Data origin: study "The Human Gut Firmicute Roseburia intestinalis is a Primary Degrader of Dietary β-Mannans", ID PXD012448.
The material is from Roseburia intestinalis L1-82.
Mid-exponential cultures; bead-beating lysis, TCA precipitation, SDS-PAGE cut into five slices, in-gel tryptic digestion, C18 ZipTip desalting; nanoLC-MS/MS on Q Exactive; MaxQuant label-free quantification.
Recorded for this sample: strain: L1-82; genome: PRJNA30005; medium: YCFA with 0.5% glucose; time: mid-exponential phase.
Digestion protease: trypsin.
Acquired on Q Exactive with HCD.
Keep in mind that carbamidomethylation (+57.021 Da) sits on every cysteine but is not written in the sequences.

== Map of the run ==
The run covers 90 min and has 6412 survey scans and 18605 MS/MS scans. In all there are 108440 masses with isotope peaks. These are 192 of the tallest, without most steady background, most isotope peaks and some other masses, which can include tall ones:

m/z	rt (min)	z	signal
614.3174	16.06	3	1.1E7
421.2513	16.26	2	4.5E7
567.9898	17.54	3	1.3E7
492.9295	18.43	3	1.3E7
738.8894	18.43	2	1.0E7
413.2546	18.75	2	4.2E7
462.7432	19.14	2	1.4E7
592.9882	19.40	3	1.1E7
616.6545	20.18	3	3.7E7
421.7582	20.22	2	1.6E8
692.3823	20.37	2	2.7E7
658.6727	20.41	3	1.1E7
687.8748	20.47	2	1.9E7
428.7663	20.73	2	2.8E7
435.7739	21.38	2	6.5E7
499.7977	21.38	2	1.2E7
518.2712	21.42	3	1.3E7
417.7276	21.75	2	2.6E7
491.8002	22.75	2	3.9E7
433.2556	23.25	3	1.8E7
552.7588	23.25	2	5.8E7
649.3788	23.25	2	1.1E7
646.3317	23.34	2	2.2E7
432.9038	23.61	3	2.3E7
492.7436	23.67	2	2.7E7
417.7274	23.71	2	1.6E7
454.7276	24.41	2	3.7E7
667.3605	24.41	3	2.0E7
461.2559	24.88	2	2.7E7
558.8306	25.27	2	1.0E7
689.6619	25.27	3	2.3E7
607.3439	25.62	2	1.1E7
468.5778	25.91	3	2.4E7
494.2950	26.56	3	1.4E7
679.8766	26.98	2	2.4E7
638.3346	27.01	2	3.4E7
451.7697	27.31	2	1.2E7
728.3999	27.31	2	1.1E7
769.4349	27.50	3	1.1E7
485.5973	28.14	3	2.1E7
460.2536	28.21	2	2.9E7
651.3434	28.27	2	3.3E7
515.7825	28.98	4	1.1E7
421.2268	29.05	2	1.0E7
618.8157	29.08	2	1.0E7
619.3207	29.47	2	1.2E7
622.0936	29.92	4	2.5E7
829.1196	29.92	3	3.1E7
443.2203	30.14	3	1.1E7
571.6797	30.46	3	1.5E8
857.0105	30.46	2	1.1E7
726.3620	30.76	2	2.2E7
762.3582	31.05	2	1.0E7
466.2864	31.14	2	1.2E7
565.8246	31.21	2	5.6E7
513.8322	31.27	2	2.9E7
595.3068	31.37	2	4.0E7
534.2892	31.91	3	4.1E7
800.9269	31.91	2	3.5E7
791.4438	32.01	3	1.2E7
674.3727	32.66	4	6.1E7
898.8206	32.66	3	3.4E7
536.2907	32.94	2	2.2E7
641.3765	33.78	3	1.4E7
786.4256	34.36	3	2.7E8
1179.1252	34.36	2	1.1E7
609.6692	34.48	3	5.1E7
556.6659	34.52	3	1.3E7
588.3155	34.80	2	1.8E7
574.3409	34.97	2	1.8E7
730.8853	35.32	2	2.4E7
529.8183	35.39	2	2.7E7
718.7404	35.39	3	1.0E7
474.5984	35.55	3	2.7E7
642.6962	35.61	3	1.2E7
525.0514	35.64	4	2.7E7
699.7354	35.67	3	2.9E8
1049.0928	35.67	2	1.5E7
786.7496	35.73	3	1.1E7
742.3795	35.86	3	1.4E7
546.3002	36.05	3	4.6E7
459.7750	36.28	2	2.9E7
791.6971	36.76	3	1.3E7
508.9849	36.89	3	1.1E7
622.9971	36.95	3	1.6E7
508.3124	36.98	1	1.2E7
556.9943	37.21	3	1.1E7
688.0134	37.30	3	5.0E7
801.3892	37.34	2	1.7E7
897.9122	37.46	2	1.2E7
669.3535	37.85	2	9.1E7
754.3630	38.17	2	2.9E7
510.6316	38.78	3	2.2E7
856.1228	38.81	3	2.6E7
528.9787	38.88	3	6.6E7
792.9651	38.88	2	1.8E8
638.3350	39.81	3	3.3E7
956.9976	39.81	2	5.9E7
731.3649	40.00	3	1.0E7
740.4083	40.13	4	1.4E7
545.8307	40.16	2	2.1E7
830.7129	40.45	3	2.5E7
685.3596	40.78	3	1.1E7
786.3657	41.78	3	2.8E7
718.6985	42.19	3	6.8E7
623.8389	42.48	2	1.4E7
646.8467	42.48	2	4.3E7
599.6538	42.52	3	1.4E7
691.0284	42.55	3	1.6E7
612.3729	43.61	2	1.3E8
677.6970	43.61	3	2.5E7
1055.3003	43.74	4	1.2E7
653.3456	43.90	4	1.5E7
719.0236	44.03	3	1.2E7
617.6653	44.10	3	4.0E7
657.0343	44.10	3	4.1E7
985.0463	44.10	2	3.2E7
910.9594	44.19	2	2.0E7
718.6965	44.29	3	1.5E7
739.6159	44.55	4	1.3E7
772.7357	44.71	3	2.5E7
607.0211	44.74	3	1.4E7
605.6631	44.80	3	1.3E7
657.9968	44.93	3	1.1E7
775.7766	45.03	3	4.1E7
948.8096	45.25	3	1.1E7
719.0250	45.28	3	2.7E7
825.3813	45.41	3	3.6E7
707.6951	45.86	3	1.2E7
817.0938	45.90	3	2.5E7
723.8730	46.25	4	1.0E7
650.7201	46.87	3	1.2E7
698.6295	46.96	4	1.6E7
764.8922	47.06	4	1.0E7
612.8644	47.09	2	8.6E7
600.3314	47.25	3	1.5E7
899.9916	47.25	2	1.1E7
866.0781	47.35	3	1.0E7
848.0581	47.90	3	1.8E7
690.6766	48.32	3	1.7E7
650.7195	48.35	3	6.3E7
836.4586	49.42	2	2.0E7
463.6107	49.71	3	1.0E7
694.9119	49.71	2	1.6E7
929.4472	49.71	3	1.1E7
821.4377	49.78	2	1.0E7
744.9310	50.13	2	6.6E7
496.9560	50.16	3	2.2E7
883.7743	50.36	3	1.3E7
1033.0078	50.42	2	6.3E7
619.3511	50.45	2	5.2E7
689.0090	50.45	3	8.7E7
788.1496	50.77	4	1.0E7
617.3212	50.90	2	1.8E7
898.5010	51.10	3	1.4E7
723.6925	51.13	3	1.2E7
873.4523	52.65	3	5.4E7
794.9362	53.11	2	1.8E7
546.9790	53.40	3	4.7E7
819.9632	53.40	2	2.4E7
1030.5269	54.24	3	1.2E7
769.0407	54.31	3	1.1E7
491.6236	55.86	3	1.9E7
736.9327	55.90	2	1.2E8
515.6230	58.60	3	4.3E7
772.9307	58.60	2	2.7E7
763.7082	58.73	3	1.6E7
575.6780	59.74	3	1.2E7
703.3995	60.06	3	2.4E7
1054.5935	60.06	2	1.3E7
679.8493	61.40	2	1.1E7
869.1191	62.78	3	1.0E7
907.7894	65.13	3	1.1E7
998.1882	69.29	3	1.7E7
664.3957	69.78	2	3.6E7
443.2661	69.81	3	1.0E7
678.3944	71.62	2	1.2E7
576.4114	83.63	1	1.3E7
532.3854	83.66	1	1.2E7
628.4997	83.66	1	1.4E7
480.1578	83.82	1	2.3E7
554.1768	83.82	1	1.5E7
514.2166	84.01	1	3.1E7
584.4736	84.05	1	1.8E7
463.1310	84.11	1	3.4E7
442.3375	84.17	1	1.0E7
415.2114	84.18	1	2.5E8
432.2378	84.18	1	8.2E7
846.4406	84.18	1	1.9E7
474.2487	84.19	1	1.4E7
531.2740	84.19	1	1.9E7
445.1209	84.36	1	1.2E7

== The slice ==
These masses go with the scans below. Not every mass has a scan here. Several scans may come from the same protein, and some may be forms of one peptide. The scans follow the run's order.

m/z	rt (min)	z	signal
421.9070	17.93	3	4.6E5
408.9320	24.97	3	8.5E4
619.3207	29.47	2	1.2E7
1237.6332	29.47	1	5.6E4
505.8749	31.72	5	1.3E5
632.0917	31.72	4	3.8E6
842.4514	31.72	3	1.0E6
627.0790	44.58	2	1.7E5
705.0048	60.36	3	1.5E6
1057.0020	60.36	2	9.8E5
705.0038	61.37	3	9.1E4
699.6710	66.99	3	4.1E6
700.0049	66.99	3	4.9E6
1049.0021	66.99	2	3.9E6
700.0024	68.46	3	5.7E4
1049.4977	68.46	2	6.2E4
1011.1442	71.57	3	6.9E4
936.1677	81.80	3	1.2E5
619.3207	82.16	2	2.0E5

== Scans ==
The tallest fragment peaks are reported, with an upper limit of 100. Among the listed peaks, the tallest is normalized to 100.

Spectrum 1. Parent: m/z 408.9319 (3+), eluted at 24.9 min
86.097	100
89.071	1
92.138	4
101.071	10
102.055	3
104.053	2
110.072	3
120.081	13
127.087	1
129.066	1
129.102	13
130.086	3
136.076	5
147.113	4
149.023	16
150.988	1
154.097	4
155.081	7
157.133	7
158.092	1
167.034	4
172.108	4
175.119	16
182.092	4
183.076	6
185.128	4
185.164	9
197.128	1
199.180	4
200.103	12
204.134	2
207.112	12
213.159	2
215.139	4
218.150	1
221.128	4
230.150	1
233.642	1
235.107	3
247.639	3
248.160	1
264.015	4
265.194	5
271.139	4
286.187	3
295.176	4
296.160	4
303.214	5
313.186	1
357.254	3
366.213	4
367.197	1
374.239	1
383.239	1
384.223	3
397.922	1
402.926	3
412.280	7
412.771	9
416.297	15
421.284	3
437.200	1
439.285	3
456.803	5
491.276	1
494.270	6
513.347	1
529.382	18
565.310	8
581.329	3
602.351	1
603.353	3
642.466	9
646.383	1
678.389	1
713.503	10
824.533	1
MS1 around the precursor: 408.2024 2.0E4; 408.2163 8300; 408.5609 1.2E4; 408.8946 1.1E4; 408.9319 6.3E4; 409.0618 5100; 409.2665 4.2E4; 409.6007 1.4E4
Fragment ions: 175.119 -> y1 +R, 303.214 -> y2 +K, 416.297 -> y3 +L, 529.382 -> y4 +L, 265.194 -> y4^2, 642.466 -> y5 +I, 713.503 -> y6 +A, 357.254 -> y6^2, 421.284 -> y7^2 +Q, 456.803 -> y8^2 +A, 513.347 -> y9^2 +L, 200.103 -> b2 +QA, 313.186 -> b3 +L, 384.223 -> b4 +A, 158.092 -> y1-NH3, 286.187 -> y2-NH3, 824.533 -> y7-NH3, 412.771 -> y7-NH3^2, 182.092 -> b2-H2O, 183.076 -> b2-NH3, 295.176 -> b3-H2O, 296.160 -> b3-NH3, 366.213 -> b4-H2O, 367.197 -> b4-NH3, 494.270 -> b5-H2O, 565.310 -> b6-H2O, 678.389 -> b7-H2O, 101.071 -> a1, 172.108 -> a2, 402.926 -> prec-H2O^3, 157.133 -> int. AL-CO, 185.128 -> int. AL, 271.139 -> int. AQA, 86.097 -> L/I immonium
Possible peptides:
1. QALAQAILLKR, firm
From: TelA-like protein (RIL182_03504, C7G891)

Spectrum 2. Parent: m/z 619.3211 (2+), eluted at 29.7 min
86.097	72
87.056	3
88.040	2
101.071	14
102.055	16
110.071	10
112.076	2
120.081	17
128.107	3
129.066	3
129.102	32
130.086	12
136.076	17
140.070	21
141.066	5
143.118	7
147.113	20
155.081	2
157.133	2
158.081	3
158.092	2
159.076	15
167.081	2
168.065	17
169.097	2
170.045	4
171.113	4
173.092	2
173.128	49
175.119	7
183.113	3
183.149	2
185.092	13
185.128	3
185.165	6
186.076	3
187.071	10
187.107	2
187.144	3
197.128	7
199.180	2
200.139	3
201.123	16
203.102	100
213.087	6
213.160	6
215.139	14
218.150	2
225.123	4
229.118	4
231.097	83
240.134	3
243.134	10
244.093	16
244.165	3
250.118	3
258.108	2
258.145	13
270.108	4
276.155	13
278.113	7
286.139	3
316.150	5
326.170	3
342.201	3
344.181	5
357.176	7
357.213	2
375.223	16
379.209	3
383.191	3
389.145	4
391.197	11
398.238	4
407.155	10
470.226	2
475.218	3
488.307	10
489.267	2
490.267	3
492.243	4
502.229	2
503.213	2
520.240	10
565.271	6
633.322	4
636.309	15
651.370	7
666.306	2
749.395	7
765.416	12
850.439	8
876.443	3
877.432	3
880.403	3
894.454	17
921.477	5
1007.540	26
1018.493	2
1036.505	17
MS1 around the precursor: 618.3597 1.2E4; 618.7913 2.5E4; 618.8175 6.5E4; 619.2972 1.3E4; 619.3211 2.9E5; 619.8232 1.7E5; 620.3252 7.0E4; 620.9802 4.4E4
Fragment ions: 147.113 -> y1 +K, 276.155 -> y2 +E, 375.223 -> y3 +V, 488.307 -> y4 +L, 651.370 -> y5 +Y, 765.416 -> y6 +N, 894.454 -> y7 +E, 1007.540 -> y8 +L, 231.097 -> b2 +TE, 344.181 -> b3 +L, 129.102 -> y1-H2O, 130.086 -> y1-NH3, 258.145 -> y2-H2O, 357.213 -> y3-H2O, 876.443 -> y7-H2O, 877.432 -> y7-NH3, 213.087 -> b2-H2O, 326.170 -> b3-H2O, 203.102 -> a2, 185.165 -> int. LV-CO, 213.160 -> int. LV, 215.139 -> int. EL-CO, 225.123 -> int. EL-H2O, 229.118 -> int. VE, 243.134 -> int. EL, 244.093 -> int. EN, 250.118 -> int. NY-CO, 278.113 -> int. NY, 342.201 -> int. LVE, 357.176 -> int. LEN, 389.145 -> int. ENY-H2O, 391.197 -> int. NYL, 407.155 -> int. ENY, 490.267 -> int. NYLV, 520.240 -> int. LENY, 86.097 -> L/I immonium, 87.056 -> N immonium, 102.055 -> E immonium, 136.076 -> Y immonium
Possible peptides:
1. TELENYLVEK, firm
From: D-galactose/methyl-galactoside binding periplasmic protein MglB (mglB_1, C7G6J4)
Likely also present: TVDATIAGEFGR/2 at m/z 618.82, with 175.119 -> y1, 201.123 -> b2, 316.150 -> b3, 379.209 -> y3, 565.271 -> y5, 636.309 -> y6, 749.395 -> y7, 850.439 -> y8, 921.477 -> y9, 1036.505 -> y10

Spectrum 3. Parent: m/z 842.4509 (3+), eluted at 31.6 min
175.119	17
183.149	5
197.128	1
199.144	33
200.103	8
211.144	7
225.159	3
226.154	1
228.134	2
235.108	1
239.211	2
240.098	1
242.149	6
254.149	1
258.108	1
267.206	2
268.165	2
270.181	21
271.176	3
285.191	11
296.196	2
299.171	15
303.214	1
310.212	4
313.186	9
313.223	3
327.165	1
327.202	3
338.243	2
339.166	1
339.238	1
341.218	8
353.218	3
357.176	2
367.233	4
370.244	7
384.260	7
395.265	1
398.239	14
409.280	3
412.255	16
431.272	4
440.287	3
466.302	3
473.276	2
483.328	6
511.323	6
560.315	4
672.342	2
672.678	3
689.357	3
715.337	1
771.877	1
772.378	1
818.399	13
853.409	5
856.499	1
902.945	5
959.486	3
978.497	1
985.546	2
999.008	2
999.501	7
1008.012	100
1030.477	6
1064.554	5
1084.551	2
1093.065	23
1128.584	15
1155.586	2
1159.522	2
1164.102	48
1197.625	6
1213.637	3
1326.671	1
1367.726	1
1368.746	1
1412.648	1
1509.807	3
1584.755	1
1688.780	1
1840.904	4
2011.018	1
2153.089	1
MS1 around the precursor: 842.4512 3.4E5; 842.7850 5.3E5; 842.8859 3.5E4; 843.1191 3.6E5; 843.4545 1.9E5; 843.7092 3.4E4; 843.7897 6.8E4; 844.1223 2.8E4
Fragment ions: 175.119 -> y1 +R, 303.214 -> y2 +K, 431.272 -> y3 +Q, 560.315 -> y4 +E, 689.357 -> y5 +E, 818.399 -> y6 +E, 1030.477 -> y8 +PD, 1159.522 -> y9 +E, 715.337 -> y11^2 +NR, 771.877 -> y12^2 +I, 853.409 -> y13^2 +Y, 902.945 -> y14^2 +V, 959.486 -> y15^2 +L, 1008.012 -> y16^2 +P, 1064.554 -> y17^2 +I, 1093.065 -> y18^2 +G, 1128.584 -> y19^2 +A, 1164.102 -> y20^2 +A, 1213.637 -> y21^2 +V, 199.144 -> b2 +VV, 270.181 -> b3 +A, 341.218 -> b4 +A, 398.239 -> b5 +G, 511.323 -> b6 +I, 1412.648 -> y11-NH3, 1688.780 -> y13-NH3, 999.008 -> y16-H2O^2, 999.501 -> y16-NH3^2, 1084.551 -> y18-NH3^2, 1155.586 -> y20-NH3^2, 313.223 -> a4, 370.244 -> a5, 483.328 -> a6, 183.149 -> int. IP-CO, 200.103 -> int. AAG, 211.144 -> int. IP, 228.134 -> int. IN, 240.098 -> int. EQ-H2O, 242.149 -> int. VAA, 258.108 -> int. EQ, 268.165 -> int. GIP, 299.171 -> int. VAAG, 310.212 -> int. PLV, 313.186 -> int. AAGI, 473.276 -> int. PLVY, 772.378 -> y12^2 isotope
Possible peptides:
1. VVAAGIPLVYINREPDEEEQKR, firm
From: D-galactose/methyl-galactoside binding periplasmic protein MglB (mglB_1, C7G6J4)

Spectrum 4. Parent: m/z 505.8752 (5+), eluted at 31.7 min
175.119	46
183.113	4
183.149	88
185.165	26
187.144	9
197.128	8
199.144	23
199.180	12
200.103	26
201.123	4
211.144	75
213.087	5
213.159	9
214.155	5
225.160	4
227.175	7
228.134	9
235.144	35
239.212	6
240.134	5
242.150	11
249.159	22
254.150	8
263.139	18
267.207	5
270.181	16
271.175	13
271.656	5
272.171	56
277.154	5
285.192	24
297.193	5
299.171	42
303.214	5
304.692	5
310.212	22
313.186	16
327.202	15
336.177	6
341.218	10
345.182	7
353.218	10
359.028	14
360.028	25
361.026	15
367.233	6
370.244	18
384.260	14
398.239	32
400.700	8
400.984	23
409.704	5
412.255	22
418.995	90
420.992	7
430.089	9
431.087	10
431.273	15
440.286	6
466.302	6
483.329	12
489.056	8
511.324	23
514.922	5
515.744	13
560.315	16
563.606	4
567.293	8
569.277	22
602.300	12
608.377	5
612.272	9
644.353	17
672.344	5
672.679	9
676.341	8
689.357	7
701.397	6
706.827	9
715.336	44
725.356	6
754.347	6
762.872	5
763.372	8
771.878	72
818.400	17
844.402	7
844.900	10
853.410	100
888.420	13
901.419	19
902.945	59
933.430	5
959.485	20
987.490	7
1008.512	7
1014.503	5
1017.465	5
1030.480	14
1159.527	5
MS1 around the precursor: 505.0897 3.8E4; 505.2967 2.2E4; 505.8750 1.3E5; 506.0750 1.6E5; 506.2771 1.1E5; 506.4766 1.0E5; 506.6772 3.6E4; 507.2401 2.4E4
Same neutral mass as scan 3, in a different charge state and at about the same time. Recurring here: scan 3's y6, y8, y9, y11^2, y12^2, y13^2, y14^2 and y15^2.
Fragment ions: 175.119 -> y1 +R, 303.214 -> y2 +K, 431.273 -> y3 +Q, 560.315 -> y4 +E, 689.357 -> y5 +E, 345.182 -> y5^2, 818.400 -> y6 +E, 409.704 -> y6^2, 933.430 -> y7 +D, 1030.480 -> y8 +P, 515.744 -> y8^2, 1159.527 -> y9 +E, 715.336 -> y11^2 +NR, 771.878 -> y12^2 +I, 514.922 -> y12^3, 853.410 -> y13^2 +Y, 569.277 -> y13^3, 902.945 -> y14^2 +V, 602.300 -> y14^3, 959.485 -> y15^2 +L, 672.344 -> y16^3 +P, 199.144 -> b2 +VV, 270.181 -> b3 +A, 341.218 -> b4 +A, 398.239 -> b5 +G, 511.324 -> b6 +I, 608.377 -> b7 +P, 271.656 -> y4-H2O^2, 336.177 -> y5-H2O^2, 400.700 -> y6-H2O^2, 706.827 -> y11-NH3^2, 762.872 -> y12-H2O^2, 763.372 -> y12-NH3^2, 844.402 -> y13-H2O^2, 844.900 -> y13-NH3^2, 370.244 -> a5, 483.329 -> a6, 200.103 -> int. AAG, 242.150 -> int. VAA, 299.171 -> int. VAAG, 310.212 -> int. PLV, 313.186 -> int. AAGI, 672.679 -> y16^3 isotope
Possible peptides:
1. VVAAGIPLVYINREPDEEEQKR, firm
From: D-galactose/methyl-galactoside binding periplasmic protein MglB (mglB_1, C7G6J4)

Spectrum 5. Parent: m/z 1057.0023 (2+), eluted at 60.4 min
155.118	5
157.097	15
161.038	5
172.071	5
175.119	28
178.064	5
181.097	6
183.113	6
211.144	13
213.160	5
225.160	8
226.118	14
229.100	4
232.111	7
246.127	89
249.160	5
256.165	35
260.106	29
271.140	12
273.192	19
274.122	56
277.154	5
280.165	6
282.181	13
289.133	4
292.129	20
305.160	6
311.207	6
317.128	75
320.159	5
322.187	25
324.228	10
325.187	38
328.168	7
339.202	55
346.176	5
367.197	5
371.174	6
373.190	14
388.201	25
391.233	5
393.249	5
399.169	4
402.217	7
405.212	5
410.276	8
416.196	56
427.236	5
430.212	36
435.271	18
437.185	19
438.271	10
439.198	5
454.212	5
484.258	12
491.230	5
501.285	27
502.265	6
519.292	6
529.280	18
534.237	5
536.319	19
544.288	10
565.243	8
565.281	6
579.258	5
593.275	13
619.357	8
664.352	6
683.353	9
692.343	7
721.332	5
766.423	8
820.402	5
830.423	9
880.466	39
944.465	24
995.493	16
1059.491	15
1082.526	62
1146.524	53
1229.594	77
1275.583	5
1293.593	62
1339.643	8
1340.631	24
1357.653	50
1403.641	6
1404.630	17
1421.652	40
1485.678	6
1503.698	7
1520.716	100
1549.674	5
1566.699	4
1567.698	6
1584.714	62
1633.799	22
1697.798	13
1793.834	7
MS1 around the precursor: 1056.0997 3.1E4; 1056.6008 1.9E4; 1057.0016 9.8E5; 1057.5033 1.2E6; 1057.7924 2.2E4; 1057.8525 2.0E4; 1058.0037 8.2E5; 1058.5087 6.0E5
Fragment ions: 175.119 -> y1 +R, 322.187 -> y2 +F, 435.271 -> y3 +L, 536.319 -> y4 +T, 683.353 -> y5 +M[Oxidation], 830.423 -> y6 +F, 944.465 -> y7 +N, 1059.491 -> y8 +D, 1146.524 -> y9 +S, 1293.593 -> y10 +F, 1421.652 -> y11 +Q, 1584.714 -> y12 +Y, 1697.798 -> y13 +I, 157.097 -> b2 +VG, 256.165 -> b3 +V, 416.196 -> b4 +C, 529.280 -> b5 +I, 692.343 -> b6 +Y, 820.402 -> b7 +Q, 305.160 -> y2-NH3, 519.292 -> y4-NH3, 619.357 -> y5-CH4SO, 766.423 -> y6-CH4SO, 880.466 -> y7-CH4SO, 995.493 -> y8-CH4SO, 1082.526 -> y9-CH4SO, 1229.594 -> y10-CH4SO, 1275.583 -> y10-H2O, 1357.653 -> y11-CH4SO, 1403.641 -> y11-H2O, 1404.630 -> y11-NH3, 1520.716 -> y12-CH4SO, 1566.699 -> y12-H2O, 1567.698 -> y12-NH3, 1633.799 -> y13-CH4SO, 1793.834 -> y14-CH4SO, 388.201 -> a4, 501.285 -> a5, 664.352 -> a6, 317.128 -> int. GVC, 373.190 -> int. VCI, 405.212 -> int. IYQ, 430.212 -> int. GVCI, 437.185 -> int. CIY, 439.198 -> int. YQF, 565.243 -> int. CIYQ
Possible peptides:
1. VGVCIYQFSDNFM[Oxidation]TLFR, firm
From: D-galactose/methyl-galactoside binding periplasmic protein MglB (mglB_1, C7G6J4)

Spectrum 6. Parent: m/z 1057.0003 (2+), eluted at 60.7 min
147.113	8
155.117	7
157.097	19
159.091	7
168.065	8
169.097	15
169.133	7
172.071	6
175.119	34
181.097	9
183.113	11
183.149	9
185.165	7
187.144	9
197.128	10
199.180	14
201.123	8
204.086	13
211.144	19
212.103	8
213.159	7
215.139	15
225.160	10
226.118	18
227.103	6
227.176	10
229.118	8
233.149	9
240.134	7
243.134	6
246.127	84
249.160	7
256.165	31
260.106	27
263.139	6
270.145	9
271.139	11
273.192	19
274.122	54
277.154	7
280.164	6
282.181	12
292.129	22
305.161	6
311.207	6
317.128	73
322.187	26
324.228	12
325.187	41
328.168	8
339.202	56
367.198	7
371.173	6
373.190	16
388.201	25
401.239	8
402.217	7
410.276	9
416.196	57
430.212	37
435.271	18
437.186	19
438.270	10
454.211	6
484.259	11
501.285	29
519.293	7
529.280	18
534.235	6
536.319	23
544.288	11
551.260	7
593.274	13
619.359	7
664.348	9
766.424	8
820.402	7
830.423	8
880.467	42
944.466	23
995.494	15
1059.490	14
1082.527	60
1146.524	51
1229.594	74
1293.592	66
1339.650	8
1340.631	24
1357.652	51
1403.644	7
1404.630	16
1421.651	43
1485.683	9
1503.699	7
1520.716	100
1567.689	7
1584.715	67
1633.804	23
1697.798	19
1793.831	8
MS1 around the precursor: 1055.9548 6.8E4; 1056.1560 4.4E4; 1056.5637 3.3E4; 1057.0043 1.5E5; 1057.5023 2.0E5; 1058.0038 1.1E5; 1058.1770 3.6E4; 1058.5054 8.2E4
The same precursor as scan 5 and at about the same time. The peaks in common include scan 5's y6, y7, y8, y9, y10, y11, y12 and y13.
Fragment ions: 175.119 -> y1 +R, 322.187 -> y2 +F, 435.271 -> y3 +L, 536.319 -> y4 +T, 830.423 -> y6 +FM[Oxidation], 944.466 -> y7 +N, 1059.490 -> y8 +D, 1146.524 -> y9 +S, 1293.592 -> y10 +F, 1421.651 -> y11 +Q, 1584.715 -> y12 +Y, 1697.798 -> y13 +I, 157.097 -> b2 +VG, 256.165 -> b3 +V, 416.196 -> b4 +C, 529.280 -> b5 +I, 820.402 -> b7 +YQ, 305.161 -> y2-NH3, 519.293 -> y4-NH3, 619.359 -> y5-CH4SO, 766.424 -> y6-CH4SO, 880.467 -> y7-CH4SO, 995.494 -> y8-CH4SO, 1082.527 -> y9-CH4SO, 1229.594 -> y10-CH4SO, 1357.652 -> y11-CH4SO, 1403.644 -> y11-H2O, 1404.630 -> y11-NH3, 1520.716 -> y12-CH4SO, 1567.689 -> y12-NH3, 1633.804 -> y13-CH4SO, 1793.831 -> y14-CH4SO, 388.201 -> a4, 501.285 -> a5, 317.128 -> int. GVC, 373.190 -> int. VCI, 430.212 -> int. GVCI, 437.186 -> int. CIY
Possible peptides:
1. VGVCIYQFSDNFM[Oxidation]TLFR, firm
From: D-galactose/methyl-galactoside binding periplasmic protein MglB (mglB_1, C7G6J4)

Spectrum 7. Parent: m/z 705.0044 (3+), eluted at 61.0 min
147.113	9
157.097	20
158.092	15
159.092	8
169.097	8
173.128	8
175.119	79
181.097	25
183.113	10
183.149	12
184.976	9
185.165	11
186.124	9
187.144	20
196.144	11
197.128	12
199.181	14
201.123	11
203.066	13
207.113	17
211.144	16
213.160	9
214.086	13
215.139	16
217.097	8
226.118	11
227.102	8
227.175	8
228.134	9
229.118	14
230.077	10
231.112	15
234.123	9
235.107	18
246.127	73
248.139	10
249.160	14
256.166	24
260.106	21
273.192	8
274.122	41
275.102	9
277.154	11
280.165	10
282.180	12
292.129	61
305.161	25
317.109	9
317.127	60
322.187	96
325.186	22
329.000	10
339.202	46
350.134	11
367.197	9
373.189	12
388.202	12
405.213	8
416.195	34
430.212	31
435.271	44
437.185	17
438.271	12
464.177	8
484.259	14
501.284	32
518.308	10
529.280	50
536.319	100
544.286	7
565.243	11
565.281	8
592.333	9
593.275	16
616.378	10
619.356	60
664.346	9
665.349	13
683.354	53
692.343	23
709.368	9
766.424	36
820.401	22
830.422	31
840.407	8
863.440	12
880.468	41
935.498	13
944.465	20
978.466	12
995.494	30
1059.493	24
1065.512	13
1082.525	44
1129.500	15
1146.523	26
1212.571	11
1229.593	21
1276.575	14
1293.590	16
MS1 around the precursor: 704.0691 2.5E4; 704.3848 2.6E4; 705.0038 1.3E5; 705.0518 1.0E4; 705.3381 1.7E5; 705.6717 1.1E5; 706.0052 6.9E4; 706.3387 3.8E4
Same neutral mass as scan 5, at another charge. Recurring here: that scan's y3, y4, y5, y6, y7, y8, y9 and y10.
Fragment ions: 175.119 -> y1 +R, 322.187 -> y2 +F, 435.271 -> y3 +L, 536.319 -> y4 +T, 683.354 -> y5 +M[Oxidation], 830.422 -> y6 +F, 944.465 -> y7 +N, 1059.493 -> y8 +D, 1146.523 -> y9 +S, 1293.590 -> y10 +F, 157.097 -> b2 +VG, 256.166 -> b3 +V, 416.195 -> b4 +C, 529.280 -> b5 +I, 692.343 -> b6 +Y, 820.401 -> b7 +Q, 158.092 -> y1-NH3, 305.161 -> y2-NH3, 518.308 -> y4-H2O, 619.356 -> y5-CH4SO, 665.349 -> y5-H2O, 766.424 -> y6-CH4SO, 880.468 -> y7-CH4SO, 995.494 -> y8-CH4SO, 1082.525 -> y9-CH4SO, 1129.500 -> y9-NH3, 1229.593 -> y10-CH4SO, 1276.575 -> y10-NH3, 388.202 -> a4, 501.284 -> a5, 664.346 -> a6, 317.109 -> int. SDN, 317.127 -> int. GVC, 350.134 -> int. FSD, 373.189 -> int. VCI, 405.213 -> int. IYQ, 430.212 -> int. GVCI, 437.185 -> int. CIY, 464.177 -> int. FSDN, 565.243 -> int. CIYQ
Possible peptides:
1. VGVCIYQFSDNFM[Oxidation]TLFR, firm
From: D-galactose/methyl-galactoside binding periplasmic protein MglB (mglB_1, C7G6J4)

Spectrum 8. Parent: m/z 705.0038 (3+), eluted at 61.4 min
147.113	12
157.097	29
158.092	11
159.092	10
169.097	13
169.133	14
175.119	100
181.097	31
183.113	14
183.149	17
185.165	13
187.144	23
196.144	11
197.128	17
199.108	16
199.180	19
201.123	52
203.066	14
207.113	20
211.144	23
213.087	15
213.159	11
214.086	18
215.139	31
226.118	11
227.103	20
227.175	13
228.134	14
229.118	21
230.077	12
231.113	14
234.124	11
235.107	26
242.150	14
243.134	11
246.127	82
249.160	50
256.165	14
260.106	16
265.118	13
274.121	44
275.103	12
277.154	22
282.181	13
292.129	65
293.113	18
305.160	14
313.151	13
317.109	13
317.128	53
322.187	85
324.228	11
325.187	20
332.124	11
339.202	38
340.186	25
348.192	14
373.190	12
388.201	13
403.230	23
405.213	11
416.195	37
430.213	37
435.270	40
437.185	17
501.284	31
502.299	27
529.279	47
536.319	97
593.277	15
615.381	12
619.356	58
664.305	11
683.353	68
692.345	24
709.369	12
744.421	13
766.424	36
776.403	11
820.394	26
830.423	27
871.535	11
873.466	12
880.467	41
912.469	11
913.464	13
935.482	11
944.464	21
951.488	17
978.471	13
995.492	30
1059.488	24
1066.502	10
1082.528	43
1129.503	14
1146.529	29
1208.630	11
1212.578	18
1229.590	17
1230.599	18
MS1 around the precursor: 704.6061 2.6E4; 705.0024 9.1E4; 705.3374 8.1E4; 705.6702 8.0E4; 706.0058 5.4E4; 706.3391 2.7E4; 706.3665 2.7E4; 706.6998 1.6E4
The same neutral mass as scan 5, in a different charge state. The peaks in common include scan 5's y2, y3, y4, y5, y6, y7, y8 and y9.
Fragment ions: 175.119 -> y1 +R, 322.187 -> y2 +F, 435.270 -> y3 +L, 536.319 -> y4 +T, 683.353 -> y5 +M[Oxidation], 830.423 -> y6 +F, 944.464 -> y7 +N, 1059.488 -> y8 +D, 1146.529 -> y9 +S, 157.097 -> b2 +VG, 256.165 -> b3 +V, 416.195 -> b4 +C, 529.279 -> b5 +I, 692.345 -> b6 +Y, 820.394 -> b7 +Q, 158.092 -> y1-NH3, 305.160 -> y2-NH3, 619.356 -> y5-CH4SO, 766.424 -> y6-CH4SO, 880.467 -> y7-CH4SO, 995.492 -> y8-CH4SO, 1082.528 -> y9-CH4SO, 1129.503 -> y9-NH3, 1229.590 -> y10-CH4SO, 388.201 -> a4, 501.284 -> a5, 317.109 -> int. SDN, 317.128 -> int. GVC, 373.190 -> int. VCI, 405.213 -> int. IYQ, 430.213 -> int. GVCI, 437.185 -> int. CIY, 1230.599 -> y10-CH4SO isotope
Possible peptides:
1. VGVCIYQFSDNFM[Oxidation]TLFR, firm
From: D-galactose/methyl-galactoside binding periplasmic protein MglB (mglB_1, C7G6J4)

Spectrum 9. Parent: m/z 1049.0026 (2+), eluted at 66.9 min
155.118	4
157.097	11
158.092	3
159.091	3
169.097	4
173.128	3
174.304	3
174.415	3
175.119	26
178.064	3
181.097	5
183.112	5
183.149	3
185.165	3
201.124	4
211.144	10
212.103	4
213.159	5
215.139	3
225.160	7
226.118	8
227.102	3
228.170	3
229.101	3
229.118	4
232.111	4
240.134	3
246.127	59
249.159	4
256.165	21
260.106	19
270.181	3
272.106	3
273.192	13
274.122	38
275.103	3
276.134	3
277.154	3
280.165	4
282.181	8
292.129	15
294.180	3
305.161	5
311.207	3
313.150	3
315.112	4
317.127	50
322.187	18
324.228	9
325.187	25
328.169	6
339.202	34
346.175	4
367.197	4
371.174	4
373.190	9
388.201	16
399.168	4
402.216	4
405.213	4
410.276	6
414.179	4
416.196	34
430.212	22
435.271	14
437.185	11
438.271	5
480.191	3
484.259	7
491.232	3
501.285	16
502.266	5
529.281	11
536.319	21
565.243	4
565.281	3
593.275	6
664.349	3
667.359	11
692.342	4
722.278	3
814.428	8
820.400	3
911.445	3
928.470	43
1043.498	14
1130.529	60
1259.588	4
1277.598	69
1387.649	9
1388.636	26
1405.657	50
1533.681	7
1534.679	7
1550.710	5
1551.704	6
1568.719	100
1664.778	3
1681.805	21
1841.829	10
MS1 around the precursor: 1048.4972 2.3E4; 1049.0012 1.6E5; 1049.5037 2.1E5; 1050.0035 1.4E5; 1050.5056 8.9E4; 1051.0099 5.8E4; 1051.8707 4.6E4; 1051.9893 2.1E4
Relative to scan 6, the neutral mass is about 16.00 Da lighter. Shared peaks include that scan's b3, b4, b5, b7, y1, y2, y3 and y4. Moved by the same mass: scan 6's y6 to 814.428, y7 to 928.470, y8 to 1043.498, y9 to 1130.529, y10 to 1277.598.
Fragment ions: 175.119 -> y1 +R, 322.187 -> y2 +F, 435.271 -> y3 +L, 536.319 -> y4 +T, 667.359 -> y5 +M, 814.428 -> y6 +F, 928.470 -> y7 +N, 1043.498 -> y8 +D, 1130.529 -> y9 +S, 1277.598 -> y10 +F, 1405.657 -> y11 +Q, 1568.719 -> y12 +Y, 1681.805 -> y13 +I, 1841.829 -> y14 +C, 157.097 -> b2 +VG, 256.165 -> b3 +V, 416.196 -> b4 +C, 529.281 -> b5 +I, 692.342 -> b6 +Y, 820.400 -> b7 +Q, 158.092 -> y1-NH3, 305.161 -> y2-NH3, 911.445 -> y7-NH3, 1259.588 -> y10-H2O, 1387.649 -> y11-H2O, 1388.636 -> y11-NH3, 1550.710 -> y12-H2O, 1551.704 -> y12-NH3, 1664.778 -> y13-NH3, 228.170 -> a3, 388.201 -> a4, 501.285 -> a5, 664.349 -> a6, 215.139 -> int. TL, 232.111 -> int. VC-CO, 246.127 -> int. CI-CO, 249.159 -> int. IY-CO, 260.106 -> int. VC, 274.122 -> int. CI, 276.134 -> int. QF, 277.154 -> int. IY, 292.129 -> int. YQ, 317.127 -> int. GVC, 373.190 -> int. VCI, 405.213 -> int. IYQ, 430.212 -> int. GVCI, 437.185 -> int. CIY, 565.243 -> int. CIYQ
Possible peptides:
1. VGVCIYQFSDNFMTLFR, firm
From: D-galactose/methyl-galactoside binding periplasmic protein MglB (mglB_1, C7G6J4)

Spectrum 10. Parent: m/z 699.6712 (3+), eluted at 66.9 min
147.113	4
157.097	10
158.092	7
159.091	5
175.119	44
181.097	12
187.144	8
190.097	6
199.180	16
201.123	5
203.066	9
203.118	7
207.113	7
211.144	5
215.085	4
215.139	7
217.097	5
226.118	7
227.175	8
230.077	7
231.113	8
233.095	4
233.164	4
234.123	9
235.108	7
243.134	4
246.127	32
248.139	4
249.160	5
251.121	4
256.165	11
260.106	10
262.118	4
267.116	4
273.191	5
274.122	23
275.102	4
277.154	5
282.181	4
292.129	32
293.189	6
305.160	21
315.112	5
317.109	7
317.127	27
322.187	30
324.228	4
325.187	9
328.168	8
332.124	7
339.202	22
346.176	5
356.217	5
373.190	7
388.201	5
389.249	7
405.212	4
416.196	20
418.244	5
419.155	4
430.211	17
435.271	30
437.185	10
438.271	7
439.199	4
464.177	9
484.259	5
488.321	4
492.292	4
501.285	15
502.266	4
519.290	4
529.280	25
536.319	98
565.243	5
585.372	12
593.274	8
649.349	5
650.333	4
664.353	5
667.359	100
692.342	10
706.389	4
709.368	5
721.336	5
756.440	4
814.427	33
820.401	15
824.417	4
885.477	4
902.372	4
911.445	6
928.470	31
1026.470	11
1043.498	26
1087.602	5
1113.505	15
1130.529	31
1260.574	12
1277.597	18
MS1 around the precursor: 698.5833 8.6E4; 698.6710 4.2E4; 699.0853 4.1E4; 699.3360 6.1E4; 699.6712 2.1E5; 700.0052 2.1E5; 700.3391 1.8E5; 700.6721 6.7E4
Same neutral mass as scan 9, at another charge and at about the same time. Recurring here: that scan's y3, y4, y5, y6, y7, y8, y9 and y10.
Fragment ions: 175.119 -> y1 +R, 322.187 -> y2 +F, 435.271 -> y3 +L, 536.319 -> y4 +T, 667.359 -> y5 +M, 814.427 -> y6 +F, 928.470 -> y7 +N, 1043.498 -> y8 +D, 1130.529 -> y9 +S, 1277.597 -> y10 +F, 157.097 -> b2 +VG, 256.165 -> b3 +V, 416.196 -> b4 +C, 529.280 -> b5 +I, 692.342 -> b6 +Y, 820.401 -> b7 +Q, 158.092 -> y1-NH3, 305.160 -> y2-NH3, 418.244 -> y3-NH3, 519.290 -> y4-NH3, 649.349 -> y5-H2O, 650.333 -> y5-NH3, 911.445 -> y7-NH3, 1026.470 -> y8-NH3, 1113.505 -> y9-NH3, 1260.574 -> y10-NH3, 388.201 -> a4, 501.285 -> a5, 187.144 -> int. TL-CO, 203.066 -> int. SD, 207.113 -> int. FS-CO, 215.085 -> int. MT-H2O, 215.139 -> int. TL, 217.097 -> int. FS-H2O, 230.077 -> int. DN, 233.095 -> int. MT, 234.123 -> int. NF-CO, 235.108 -> int. FS, 246.127 -> int. CI-CO, 249.160 -> int. IY-CO, 260.106 -> int. VC, 262.118 -> int. NF, 274.122 -> int. CI, 277.154 -> int. IY, 292.129 -> int. YQ, 317.109 -> int. SDN, 317.127 -> int. GVC, 328.168 -> int. MTL-H2O, 346.176 -> int. MTL, 373.190 -> int. VCI, 405.212 -> int. IYQ, 430.211 -> int. GVCI, 437.185 -> int. CIY, 439.199 -> int. YQF, 464.177 -> int. FSDN, 565.243 -> int. CIYQ
Possible peptides:
1. VGVCIYQFSDNFMTLFR, firm
From: D-galactose/methyl-galactoside binding periplasmic protein MglB (mglB_1, C7G6J4)

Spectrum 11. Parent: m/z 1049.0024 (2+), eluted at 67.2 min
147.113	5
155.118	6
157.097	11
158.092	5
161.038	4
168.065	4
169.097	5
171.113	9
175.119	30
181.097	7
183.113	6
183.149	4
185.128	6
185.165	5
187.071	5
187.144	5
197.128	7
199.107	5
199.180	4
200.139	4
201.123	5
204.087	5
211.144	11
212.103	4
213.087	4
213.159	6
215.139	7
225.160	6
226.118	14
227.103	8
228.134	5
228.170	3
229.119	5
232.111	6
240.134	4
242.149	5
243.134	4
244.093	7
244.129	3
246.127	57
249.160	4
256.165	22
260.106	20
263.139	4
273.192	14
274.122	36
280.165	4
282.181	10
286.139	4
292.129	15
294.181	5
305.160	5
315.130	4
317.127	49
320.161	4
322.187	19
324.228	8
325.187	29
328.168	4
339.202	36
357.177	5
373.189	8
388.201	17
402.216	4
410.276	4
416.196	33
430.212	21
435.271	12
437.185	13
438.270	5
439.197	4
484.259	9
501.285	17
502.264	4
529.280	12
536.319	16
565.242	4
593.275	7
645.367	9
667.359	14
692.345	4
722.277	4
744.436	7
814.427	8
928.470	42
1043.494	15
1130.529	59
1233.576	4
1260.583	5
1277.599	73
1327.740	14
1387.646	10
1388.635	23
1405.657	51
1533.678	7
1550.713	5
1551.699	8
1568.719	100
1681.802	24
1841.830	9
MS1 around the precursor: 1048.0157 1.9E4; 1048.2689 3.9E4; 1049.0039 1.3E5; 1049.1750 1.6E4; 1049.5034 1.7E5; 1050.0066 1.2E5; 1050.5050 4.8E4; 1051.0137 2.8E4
Same precursor as scan 9 and at about the same time. Shared peaks include scan 9's y7, y8, y9, y10, y11, y12, y13 and y14.
Fragment ions: 175.119 -> y1 +R, 322.187 -> y2 +F, 435.271 -> y3 +L, 536.319 -> y4 +T, 667.359 -> y5 +M, 814.427 -> y6 +F, 928.470 -> y7 +N, 1043.494 -> y8 +D, 1130.529 -> y9 +S, 1277.599 -> y10 +F, 1405.657 -> y11 +Q, 1568.719 -> y12 +Y, 1681.802 -> y13 +I, 1841.830 -> y14 +C, 157.097 -> b2 +VG, 256.165 -> b3 +V, 416.196 -> b4 +C, 529.280 -> b5 +I, 692.345 -> b6 +Y, 158.092 -> y1-NH3, 305.160 -> y2-NH3, 1387.646 -> y11-H2O, 1388.635 -> y11-NH3, 1550.713 -> y12-H2O, 1551.699 -> y12-NH3, 228.170 -> a3, 388.201 -> a4, 501.285 -> a5, 187.144 -> int. TL-CO, 197.128 -> int. TL-H2O, 215.139 -> int. TL, 232.111 -> int. VC-CO, 246.127 -> int. CI-CO, 260.106 -> int. VC, 274.122 -> int. CI, 292.129 -> int. YQ, 317.127 -> int. GVC, 373.189 -> int. VCI, 430.212 -> int. GVCI, 437.185 -> int. CIY, 439.197 -> int. YQF, 565.242 -> int. CIYQ
Possible peptides:
1. VGVCIYQFSDNFMTLFR, firm
From: D-galactose/methyl-galactoside binding periplasmic protein MglB (mglB_1, C7G6J4)

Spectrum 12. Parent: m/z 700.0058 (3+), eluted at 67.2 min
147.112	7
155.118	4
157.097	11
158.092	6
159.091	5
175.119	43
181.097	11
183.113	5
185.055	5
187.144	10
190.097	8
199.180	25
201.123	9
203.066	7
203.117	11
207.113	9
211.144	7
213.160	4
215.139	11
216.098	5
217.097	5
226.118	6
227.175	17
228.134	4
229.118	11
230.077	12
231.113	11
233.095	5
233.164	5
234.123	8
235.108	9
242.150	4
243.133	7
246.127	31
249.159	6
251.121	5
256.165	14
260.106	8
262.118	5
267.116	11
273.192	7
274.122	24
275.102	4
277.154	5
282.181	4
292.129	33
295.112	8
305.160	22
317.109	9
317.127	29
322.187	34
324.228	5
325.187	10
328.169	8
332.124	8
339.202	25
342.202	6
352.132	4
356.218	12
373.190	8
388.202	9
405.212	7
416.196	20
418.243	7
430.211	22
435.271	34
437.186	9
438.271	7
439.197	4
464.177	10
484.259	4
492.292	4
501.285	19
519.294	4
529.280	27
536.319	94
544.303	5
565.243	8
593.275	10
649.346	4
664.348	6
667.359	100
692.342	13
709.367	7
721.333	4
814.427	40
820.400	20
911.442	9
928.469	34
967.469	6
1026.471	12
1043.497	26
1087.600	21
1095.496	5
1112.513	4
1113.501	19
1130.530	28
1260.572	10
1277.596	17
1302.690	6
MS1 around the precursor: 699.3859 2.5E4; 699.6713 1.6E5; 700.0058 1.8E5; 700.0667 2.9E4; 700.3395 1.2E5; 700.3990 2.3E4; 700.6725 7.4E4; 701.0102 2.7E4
Fragment ions: 175.119 -> y1 +R, 322.187 -> y2 +F, 435.271 -> y3 +L, 536.319 -> y4 +T, 667.359 -> y5 +M, 814.427 -> y6 +F, 928.469 -> y7 +N, 1043.497 -> y8 +D, 1130.530 -> y9 +S, 1277.596 -> y10 +F, 157.097 -> b2 +VG, 256.165 -> b3 +V, 416.196 -> b4 +C, 529.280 -> b5 +I, 692.342 -> b6 +Y, 820.400 -> b7 +Q, 967.469 -> b8 +F, 158.092 -> y1-NH3, 305.160 -> y2-NH3, 418.243 -> y3-NH3, 519.294 -> y4-NH3, 649.346 -> y5-H2O, 911.442 -> y7-NH3, 1026.471 -> y8-NH3, 1112.513 -> y9-H2O, 1113.501 -> y9-NH3, 1260.572 -> y10-NH3, 388.202 -> a4, 501.285 -> a5, 664.348 -> a6, 185.055 -> int. SD-H2O, 187.144 -> int. TL-CO, 203.066 -> int. SD, 207.113 -> int. FS-CO, 215.139 -> int. TL, 217.097 -> int. FS-H2O, 230.077 -> int. DN, 233.095 -> int. MT, 234.123 -> int. NF-CO, 235.108 -> int. FS, 246.127 -> int. CI-CO, 249.159 -> int. IY-CO, 260.106 -> int. VC, 262.118 -> int. NF, 274.122 -> int. CI, 277.154 -> int. IY, 292.129 -> int. YQ, 317.109 -> int. SDN, 317.127 -> int. GVC, 373.190 -> int. VCI, 405.212 -> int. IYQ, 430.211 -> int. GVCI, 437.186 -> int. CIY, 439.197 -> int. YQF, 464.177 -> int. FSDN, 565.243 -> int. CIYQ
Possible peptides:
1. VGVCIYQFSDNFMTLFR at M+1, firm
From: D-galactose/methyl-galactoside binding periplasmic protein MglB (mglB_1, C7G6J4)

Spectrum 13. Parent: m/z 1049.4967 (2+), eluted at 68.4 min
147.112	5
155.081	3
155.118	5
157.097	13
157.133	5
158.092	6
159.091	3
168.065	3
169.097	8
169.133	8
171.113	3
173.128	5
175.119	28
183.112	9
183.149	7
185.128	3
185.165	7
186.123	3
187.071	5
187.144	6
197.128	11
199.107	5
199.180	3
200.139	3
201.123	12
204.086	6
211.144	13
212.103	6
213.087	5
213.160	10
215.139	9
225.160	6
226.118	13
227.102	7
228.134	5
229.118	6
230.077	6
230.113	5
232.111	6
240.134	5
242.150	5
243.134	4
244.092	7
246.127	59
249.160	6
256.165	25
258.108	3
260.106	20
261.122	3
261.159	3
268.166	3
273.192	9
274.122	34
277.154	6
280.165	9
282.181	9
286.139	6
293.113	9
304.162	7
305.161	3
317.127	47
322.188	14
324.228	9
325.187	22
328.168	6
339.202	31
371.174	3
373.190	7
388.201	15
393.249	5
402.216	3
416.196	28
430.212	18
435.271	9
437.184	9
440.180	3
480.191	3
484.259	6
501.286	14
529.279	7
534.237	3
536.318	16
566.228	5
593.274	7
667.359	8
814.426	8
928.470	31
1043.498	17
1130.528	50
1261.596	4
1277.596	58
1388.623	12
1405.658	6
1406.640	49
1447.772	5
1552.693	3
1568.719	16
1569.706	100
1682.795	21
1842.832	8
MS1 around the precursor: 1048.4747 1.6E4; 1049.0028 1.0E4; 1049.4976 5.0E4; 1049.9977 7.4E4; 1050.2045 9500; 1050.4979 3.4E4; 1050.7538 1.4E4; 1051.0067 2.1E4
Relative to scan 10, this peptide measures about 0.99 Da heavier. Recurring here: scan 10's y3, y4, y5, y6, y7, y8, y9 and y10.
Fragment ions: 175.119 -> y1 +R, 322.188 -> y2 +F, 435.271 -> y3 +L, 536.318 -> y4 +T, 667.359 -> y5 +M, 814.426 -> y6 +F, 928.470 -> y7 +N, 1043.498 -> y8 +D, 1130.528 -> y9 +S, 1277.596 -> y10 +F, 1406.640 -> y11 +Q[Deamidated], 1569.706 -> y12 +Y, 1682.795 -> y13 +I, 1842.832 -> y14 +C, 157.097 -> b2 +VG, 256.165 -> b3 +V, 416.196 -> b4 +C, 529.279 -> b5 +I, 158.092 -> y1-NH3, 305.161 -> y2-NH3, 1388.623 -> y11-H2O, 388.201 -> a4, 501.286 -> a5, 187.144 -> int. TL-CO, 197.128 -> int. TL-H2O, 215.139 -> int. TL, 230.077 -> int. DN, 232.111 -> int. VC-CO, 246.127 -> int. CI-CO, 249.160 -> int. IY-CO, 260.106 -> int. VC, 261.159 -> int. LF, 274.122 -> int. CI, 277.154 -> int. IY, 293.113 -> int. YQ[Deamidated], 317.127 -> int. GVC, 373.190 -> int. VCI, 430.212 -> int. GVCI, 437.184 -> int. CIY, 440.180 -> int. YQ[Deamidated]F, 566.228 -> int. CIYQ[Deamidated]
Possible peptides:
1. VGVCIYQ[Deamidated]FSDNFMTLFR, firm
From: D-galactose/methyl-galactoside binding periplasmic protein MglB (mglB_1, C7G6J4)

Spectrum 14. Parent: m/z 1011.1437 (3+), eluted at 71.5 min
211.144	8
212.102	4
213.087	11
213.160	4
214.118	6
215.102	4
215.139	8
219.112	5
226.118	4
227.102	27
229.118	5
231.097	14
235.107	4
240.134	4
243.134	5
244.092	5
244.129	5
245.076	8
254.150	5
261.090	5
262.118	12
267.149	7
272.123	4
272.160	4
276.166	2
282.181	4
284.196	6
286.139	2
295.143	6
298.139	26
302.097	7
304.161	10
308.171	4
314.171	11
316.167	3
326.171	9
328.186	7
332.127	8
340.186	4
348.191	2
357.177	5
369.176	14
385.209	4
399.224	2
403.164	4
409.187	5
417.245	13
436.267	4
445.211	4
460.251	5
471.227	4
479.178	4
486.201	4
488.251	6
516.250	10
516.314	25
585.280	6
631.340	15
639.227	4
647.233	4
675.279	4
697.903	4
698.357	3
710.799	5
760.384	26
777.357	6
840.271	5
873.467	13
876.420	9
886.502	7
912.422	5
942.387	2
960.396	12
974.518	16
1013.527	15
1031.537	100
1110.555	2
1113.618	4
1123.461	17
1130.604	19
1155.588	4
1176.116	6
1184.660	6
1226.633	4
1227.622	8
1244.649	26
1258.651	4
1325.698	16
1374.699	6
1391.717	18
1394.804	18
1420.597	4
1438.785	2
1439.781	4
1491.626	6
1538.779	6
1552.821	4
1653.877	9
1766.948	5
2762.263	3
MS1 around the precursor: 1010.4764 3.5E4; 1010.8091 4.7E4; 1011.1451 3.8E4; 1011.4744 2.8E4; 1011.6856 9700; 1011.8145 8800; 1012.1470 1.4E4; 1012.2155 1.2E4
Fragment ions: 304.161 -> y2 +ER, 417.245 -> y3 +I, 516.314 -> y4 +V, 631.340 -> y5 +D, 760.384 -> y6 +E, 873.467 -> y7 +I, 974.518 -> y8 +T, 1031.537 -> y9 +G, 1130.604 -> y10 +V, 1244.649 -> y11 +N, 1391.717 -> y12 +F, 1538.779 -> y13 +F, 284.196 -> b3 +AIV, 399.224 -> b4 +D, 960.396 -> b9, 1123.461 -> b10 +Y, 1420.597 -> b13 +PEA, 1491.626 -> b14 +A, 1013.527 -> y9-H2O, 1226.633 -> y11-H2O, 1227.622 -> y11-NH3, 1374.699 -> y12-NH3, 942.387 -> b9-H2O, 213.160 -> int. IV, 214.118 -> int. NV, 215.102 -> int. VD, 215.139 -> int. TI, 219.112 -> int. AF, 227.102 -> int. PE, 243.134 -> int. IE, 245.076 -> int. DE, 254.150 -> int. GTI-H2O, 261.090 -> int. EM, 262.118 -> int. FN, 267.149 -> int. FF-CO, 272.123 -> int. VDG, 272.160 -> int. GTI, 295.143 -> int. FF, 298.139 -> int. PEA, 302.097 -> int. DGE, 328.186 -> int. IVD, 369.176 -> int. PEAA, 385.209 -> int. IVDG, 409.187 -> int. FFN
Possible peptides:
1. AIVDGEMDEYPEAAFFNVGTIEDVIER at M+2, firm
From: ATP synthase subunit beta (atpD, C7GCQ4)

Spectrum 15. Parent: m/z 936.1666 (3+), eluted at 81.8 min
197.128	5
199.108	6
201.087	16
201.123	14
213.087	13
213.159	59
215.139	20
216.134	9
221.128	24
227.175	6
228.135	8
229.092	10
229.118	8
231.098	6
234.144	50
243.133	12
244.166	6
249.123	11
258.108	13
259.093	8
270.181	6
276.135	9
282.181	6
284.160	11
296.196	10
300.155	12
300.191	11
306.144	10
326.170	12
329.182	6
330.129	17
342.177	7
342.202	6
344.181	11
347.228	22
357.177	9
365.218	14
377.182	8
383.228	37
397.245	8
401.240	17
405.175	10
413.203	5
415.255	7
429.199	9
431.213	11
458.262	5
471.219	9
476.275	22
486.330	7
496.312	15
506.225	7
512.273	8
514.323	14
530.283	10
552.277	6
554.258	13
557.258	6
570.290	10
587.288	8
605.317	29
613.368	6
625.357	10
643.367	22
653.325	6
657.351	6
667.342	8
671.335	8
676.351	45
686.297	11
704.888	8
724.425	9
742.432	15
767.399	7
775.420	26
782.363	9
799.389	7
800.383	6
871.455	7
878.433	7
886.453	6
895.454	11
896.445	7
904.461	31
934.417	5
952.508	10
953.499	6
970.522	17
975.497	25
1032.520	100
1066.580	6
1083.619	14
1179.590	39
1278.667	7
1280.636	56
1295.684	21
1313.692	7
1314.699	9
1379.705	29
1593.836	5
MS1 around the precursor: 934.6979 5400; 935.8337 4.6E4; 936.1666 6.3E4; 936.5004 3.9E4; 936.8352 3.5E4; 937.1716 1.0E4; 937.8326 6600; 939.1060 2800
Fragment ions: 234.144 -> y2 +SK, 347.228 -> y3 +I, 476.275 -> y4 +E, 605.317 -> y5 +E, 676.351 -> y6 +A, 775.420 -> y7 +V, 904.461 -> y8 +E, 975.497 -> y9 +A, 1032.520 -> y10 +G, 1179.590 -> y11 +F, 1280.636 -> y12 +T, 1379.705 -> y13 +V, 1593.836 -> y15 +TI, 213.159 -> b2 +IV, 300.191 -> b3 +S, 401.240 -> b4 +T, 514.323 -> b5 +I, 643.367 -> b6 +E, 742.432 -> b7 +V, 970.522 -> b9 +NN, 1313.692 -> b12 +LET, 216.134 -> y2-H2O, 458.262 -> y4-H2O, 886.453 -> y8-H2O, 282.181 -> b3-H2O, 383.228 -> b4-H2O, 496.312 -> b5-H2O, 625.357 -> b6-H2O, 724.425 -> b7-H2O, 952.508 -> b9-H2O, 953.499 -> b9-NH3, 1066.580 -> b10-NH3, 1295.684 -> b12-H2O, 486.330 -> a5, 197.128 -> int. TI-H2O, 201.087 -> int. AE, 201.123 -> int. VT, 213.087 -> int. ET-H2O, 215.139 -> int. TI, 221.128 -> int. TF-CO, 228.135 -> int. NL, 229.092 -> int. NN, 229.118 -> int. EV, 231.098 -> int. ET, 243.133 -> int. IE, 249.123 -> int. TF, 258.108 -> int. GAE, 259.093 -> int. EE, 276.135 -> int. FGA, 300.155 -> int. AEV, 306.144 -> int. TFG, 326.170 -> int. TIE-H2O, 330.129 -> int. AEE, 342.177 -> int. NNL, 342.202 -> int. IEV, 344.181 -> int. TIE, 357.177 -> int. NLE, 377.182 -> int. TFGA, 405.175 -> int. FGAE, 415.255 -> int. TIVT, 429.199 -> int. EVAE, 431.213 -> int. STIE, 471.219 -> int. NNLE, 1314.699 -> b12 isotope
Possible peptides:
1. IVSTIEVNNLETIVTFGAEVAEEISK at M+1, firm
From: TelA-like protein (RIL182_03504, C7G891)

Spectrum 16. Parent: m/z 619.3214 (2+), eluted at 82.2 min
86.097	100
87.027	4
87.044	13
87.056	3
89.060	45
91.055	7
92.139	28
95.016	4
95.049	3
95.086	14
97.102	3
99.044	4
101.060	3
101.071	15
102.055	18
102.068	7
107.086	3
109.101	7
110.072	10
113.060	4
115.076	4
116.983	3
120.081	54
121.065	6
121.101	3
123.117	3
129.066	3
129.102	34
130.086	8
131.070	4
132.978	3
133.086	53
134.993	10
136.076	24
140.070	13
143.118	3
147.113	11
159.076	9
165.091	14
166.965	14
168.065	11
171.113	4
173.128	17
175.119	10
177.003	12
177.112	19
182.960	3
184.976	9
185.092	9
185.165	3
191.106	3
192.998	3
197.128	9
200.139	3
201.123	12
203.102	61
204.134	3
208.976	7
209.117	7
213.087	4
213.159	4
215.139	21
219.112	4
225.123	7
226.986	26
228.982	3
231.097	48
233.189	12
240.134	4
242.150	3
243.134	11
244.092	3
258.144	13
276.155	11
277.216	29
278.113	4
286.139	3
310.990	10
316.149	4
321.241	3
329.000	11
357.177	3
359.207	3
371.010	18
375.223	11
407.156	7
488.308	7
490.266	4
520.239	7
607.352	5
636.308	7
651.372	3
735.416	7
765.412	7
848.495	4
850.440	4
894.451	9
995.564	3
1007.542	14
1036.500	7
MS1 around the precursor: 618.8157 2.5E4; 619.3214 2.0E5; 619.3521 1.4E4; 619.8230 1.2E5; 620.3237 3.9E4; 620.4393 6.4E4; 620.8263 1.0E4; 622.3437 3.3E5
The same precursor as scan 2, but 52 min later. Recurring here: scan 2's y1, y2, y3, y4, y5, y6, y7 and y8.
Fragment ions: 147.113 -> y1 +K, 276.155 -> y2 +E, 375.223 -> y3 +V, 488.308 -> y4 +L, 651.372 -> y5 +Y, 765.412 -> y6 +N, 894.451 -> y7 +E, 1007.542 -> y8 +L, 231.097 -> b2 +TE, 129.102 -> y1-H2O, 130.086 -> y1-NH3, 258.144 -> y2-H2O, 213.087 -> b2-H2O, 203.102 -> a2, 357.177 -> int. LEN, 407.156 -> int. ENY, 490.266 -> int. NYLV, 520.239 -> int. LENY, 86.097 -> L/I immonium, 87.056 -> N immonium, 102.055 -> E immonium, 136.076 -> Y immonium
Possible peptides:
1. TELENYLVEK, firm
From: D-galactose/methyl-galactoside binding periplasmic protein MglB (mglB_1, C7G6J4)

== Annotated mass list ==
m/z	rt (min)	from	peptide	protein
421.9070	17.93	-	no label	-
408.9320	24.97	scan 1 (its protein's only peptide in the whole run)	QALAQAILLKR	TelA-like protein (C7G891) (rests on one peptide)
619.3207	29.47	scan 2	TELENYLVEK	D-galactose/methyl-galactoside binding periplasmic protein MglB (C7G6J4)
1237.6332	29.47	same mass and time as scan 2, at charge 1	TELENYLVEK	D-galactose/methyl-galactoside binding periplasmic protein MglB (C7G6J4)
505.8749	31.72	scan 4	VVAAGIPLVYINREPDEEEQKR	D-galactose/methyl-galactoside binding periplasmic protein MglB (C7G6J4)
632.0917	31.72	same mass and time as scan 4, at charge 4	VVAAGIPLVYINREPDEEEQKR	D-galactose/methyl-galactoside binding periplasmic protein MglB (C7G6J4)
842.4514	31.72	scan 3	VVAAGIPLVYINREPDEEEQKR	D-galactose/methyl-galactoside binding periplasmic protein MglB (C7G6J4)
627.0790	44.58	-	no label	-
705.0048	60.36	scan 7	VGVCIYQFSDNFM[Oxidation]TLFR	D-galactose/methyl-galactoside binding periplasmic protein MglB (C7G6J4)
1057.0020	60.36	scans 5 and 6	VGVCIYQFSDNFM[Oxidation]TLFR	D-galactose/methyl-galactoside binding periplasmic protein MglB (C7G6J4)
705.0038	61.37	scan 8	VGVCIYQFSDNFM[Oxidation]TLFR	D-galactose/methyl-galactoside binding periplasmic protein MglB (C7G6J4)
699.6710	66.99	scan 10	VGVCIYQFSDNFMTLFR	D-galactose/methyl-galactoside binding periplasmic protein MglB (C7G6J4)
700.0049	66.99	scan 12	VGVCIYQFSDNFMTLFR at M+1	D-galactose/methyl-galactoside binding periplasmic protein MglB (C7G6J4)
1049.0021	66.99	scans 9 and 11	VGVCIYQFSDNFMTLFR	D-galactose/methyl-galactoside binding periplasmic protein MglB (C7G6J4)
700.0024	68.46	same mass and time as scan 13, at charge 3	VGVCIYQ[Deamidated]FSDNFMTLFR	D-galactose/methyl-galactoside binding periplasmic protein MglB (C7G6J4)
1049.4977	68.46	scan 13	VGVCIYQ[Deamidated]FSDNFMTLFR	D-galactose/methyl-galactoside binding periplasmic protein MglB (C7G6J4)
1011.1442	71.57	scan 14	AIVDGEMDEYPEAAFFNVGTIEDVIER at M+2	atpD
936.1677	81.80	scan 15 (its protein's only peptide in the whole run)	IVSTIEVNNLETIVTFGAEVAEEISK at M+1	TelA-like protein (C7G891) (rests on one peptide)
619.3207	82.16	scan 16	TELENYLVEK	D-galactose/methyl-galactoside binding periplasmic protein MglB (C7G6J4)

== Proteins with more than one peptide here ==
- Scans 1 and 15: 2 peptides of TelA-like protein (RIL182_03504, C7G891). These scans cover residues 54-79 and 277-287 of its 384 residues.
- Scans 2, 3, 4, 5, 6, 7, 8, 9, 10, 11, 12, 13 and 16: 3 peptides of D-galactose/methyl-galactoside binding periplasmic protein MglB (mglB_1, C7G6J4). These scans cover residues 80-106 and 157-178 of its 383 residues.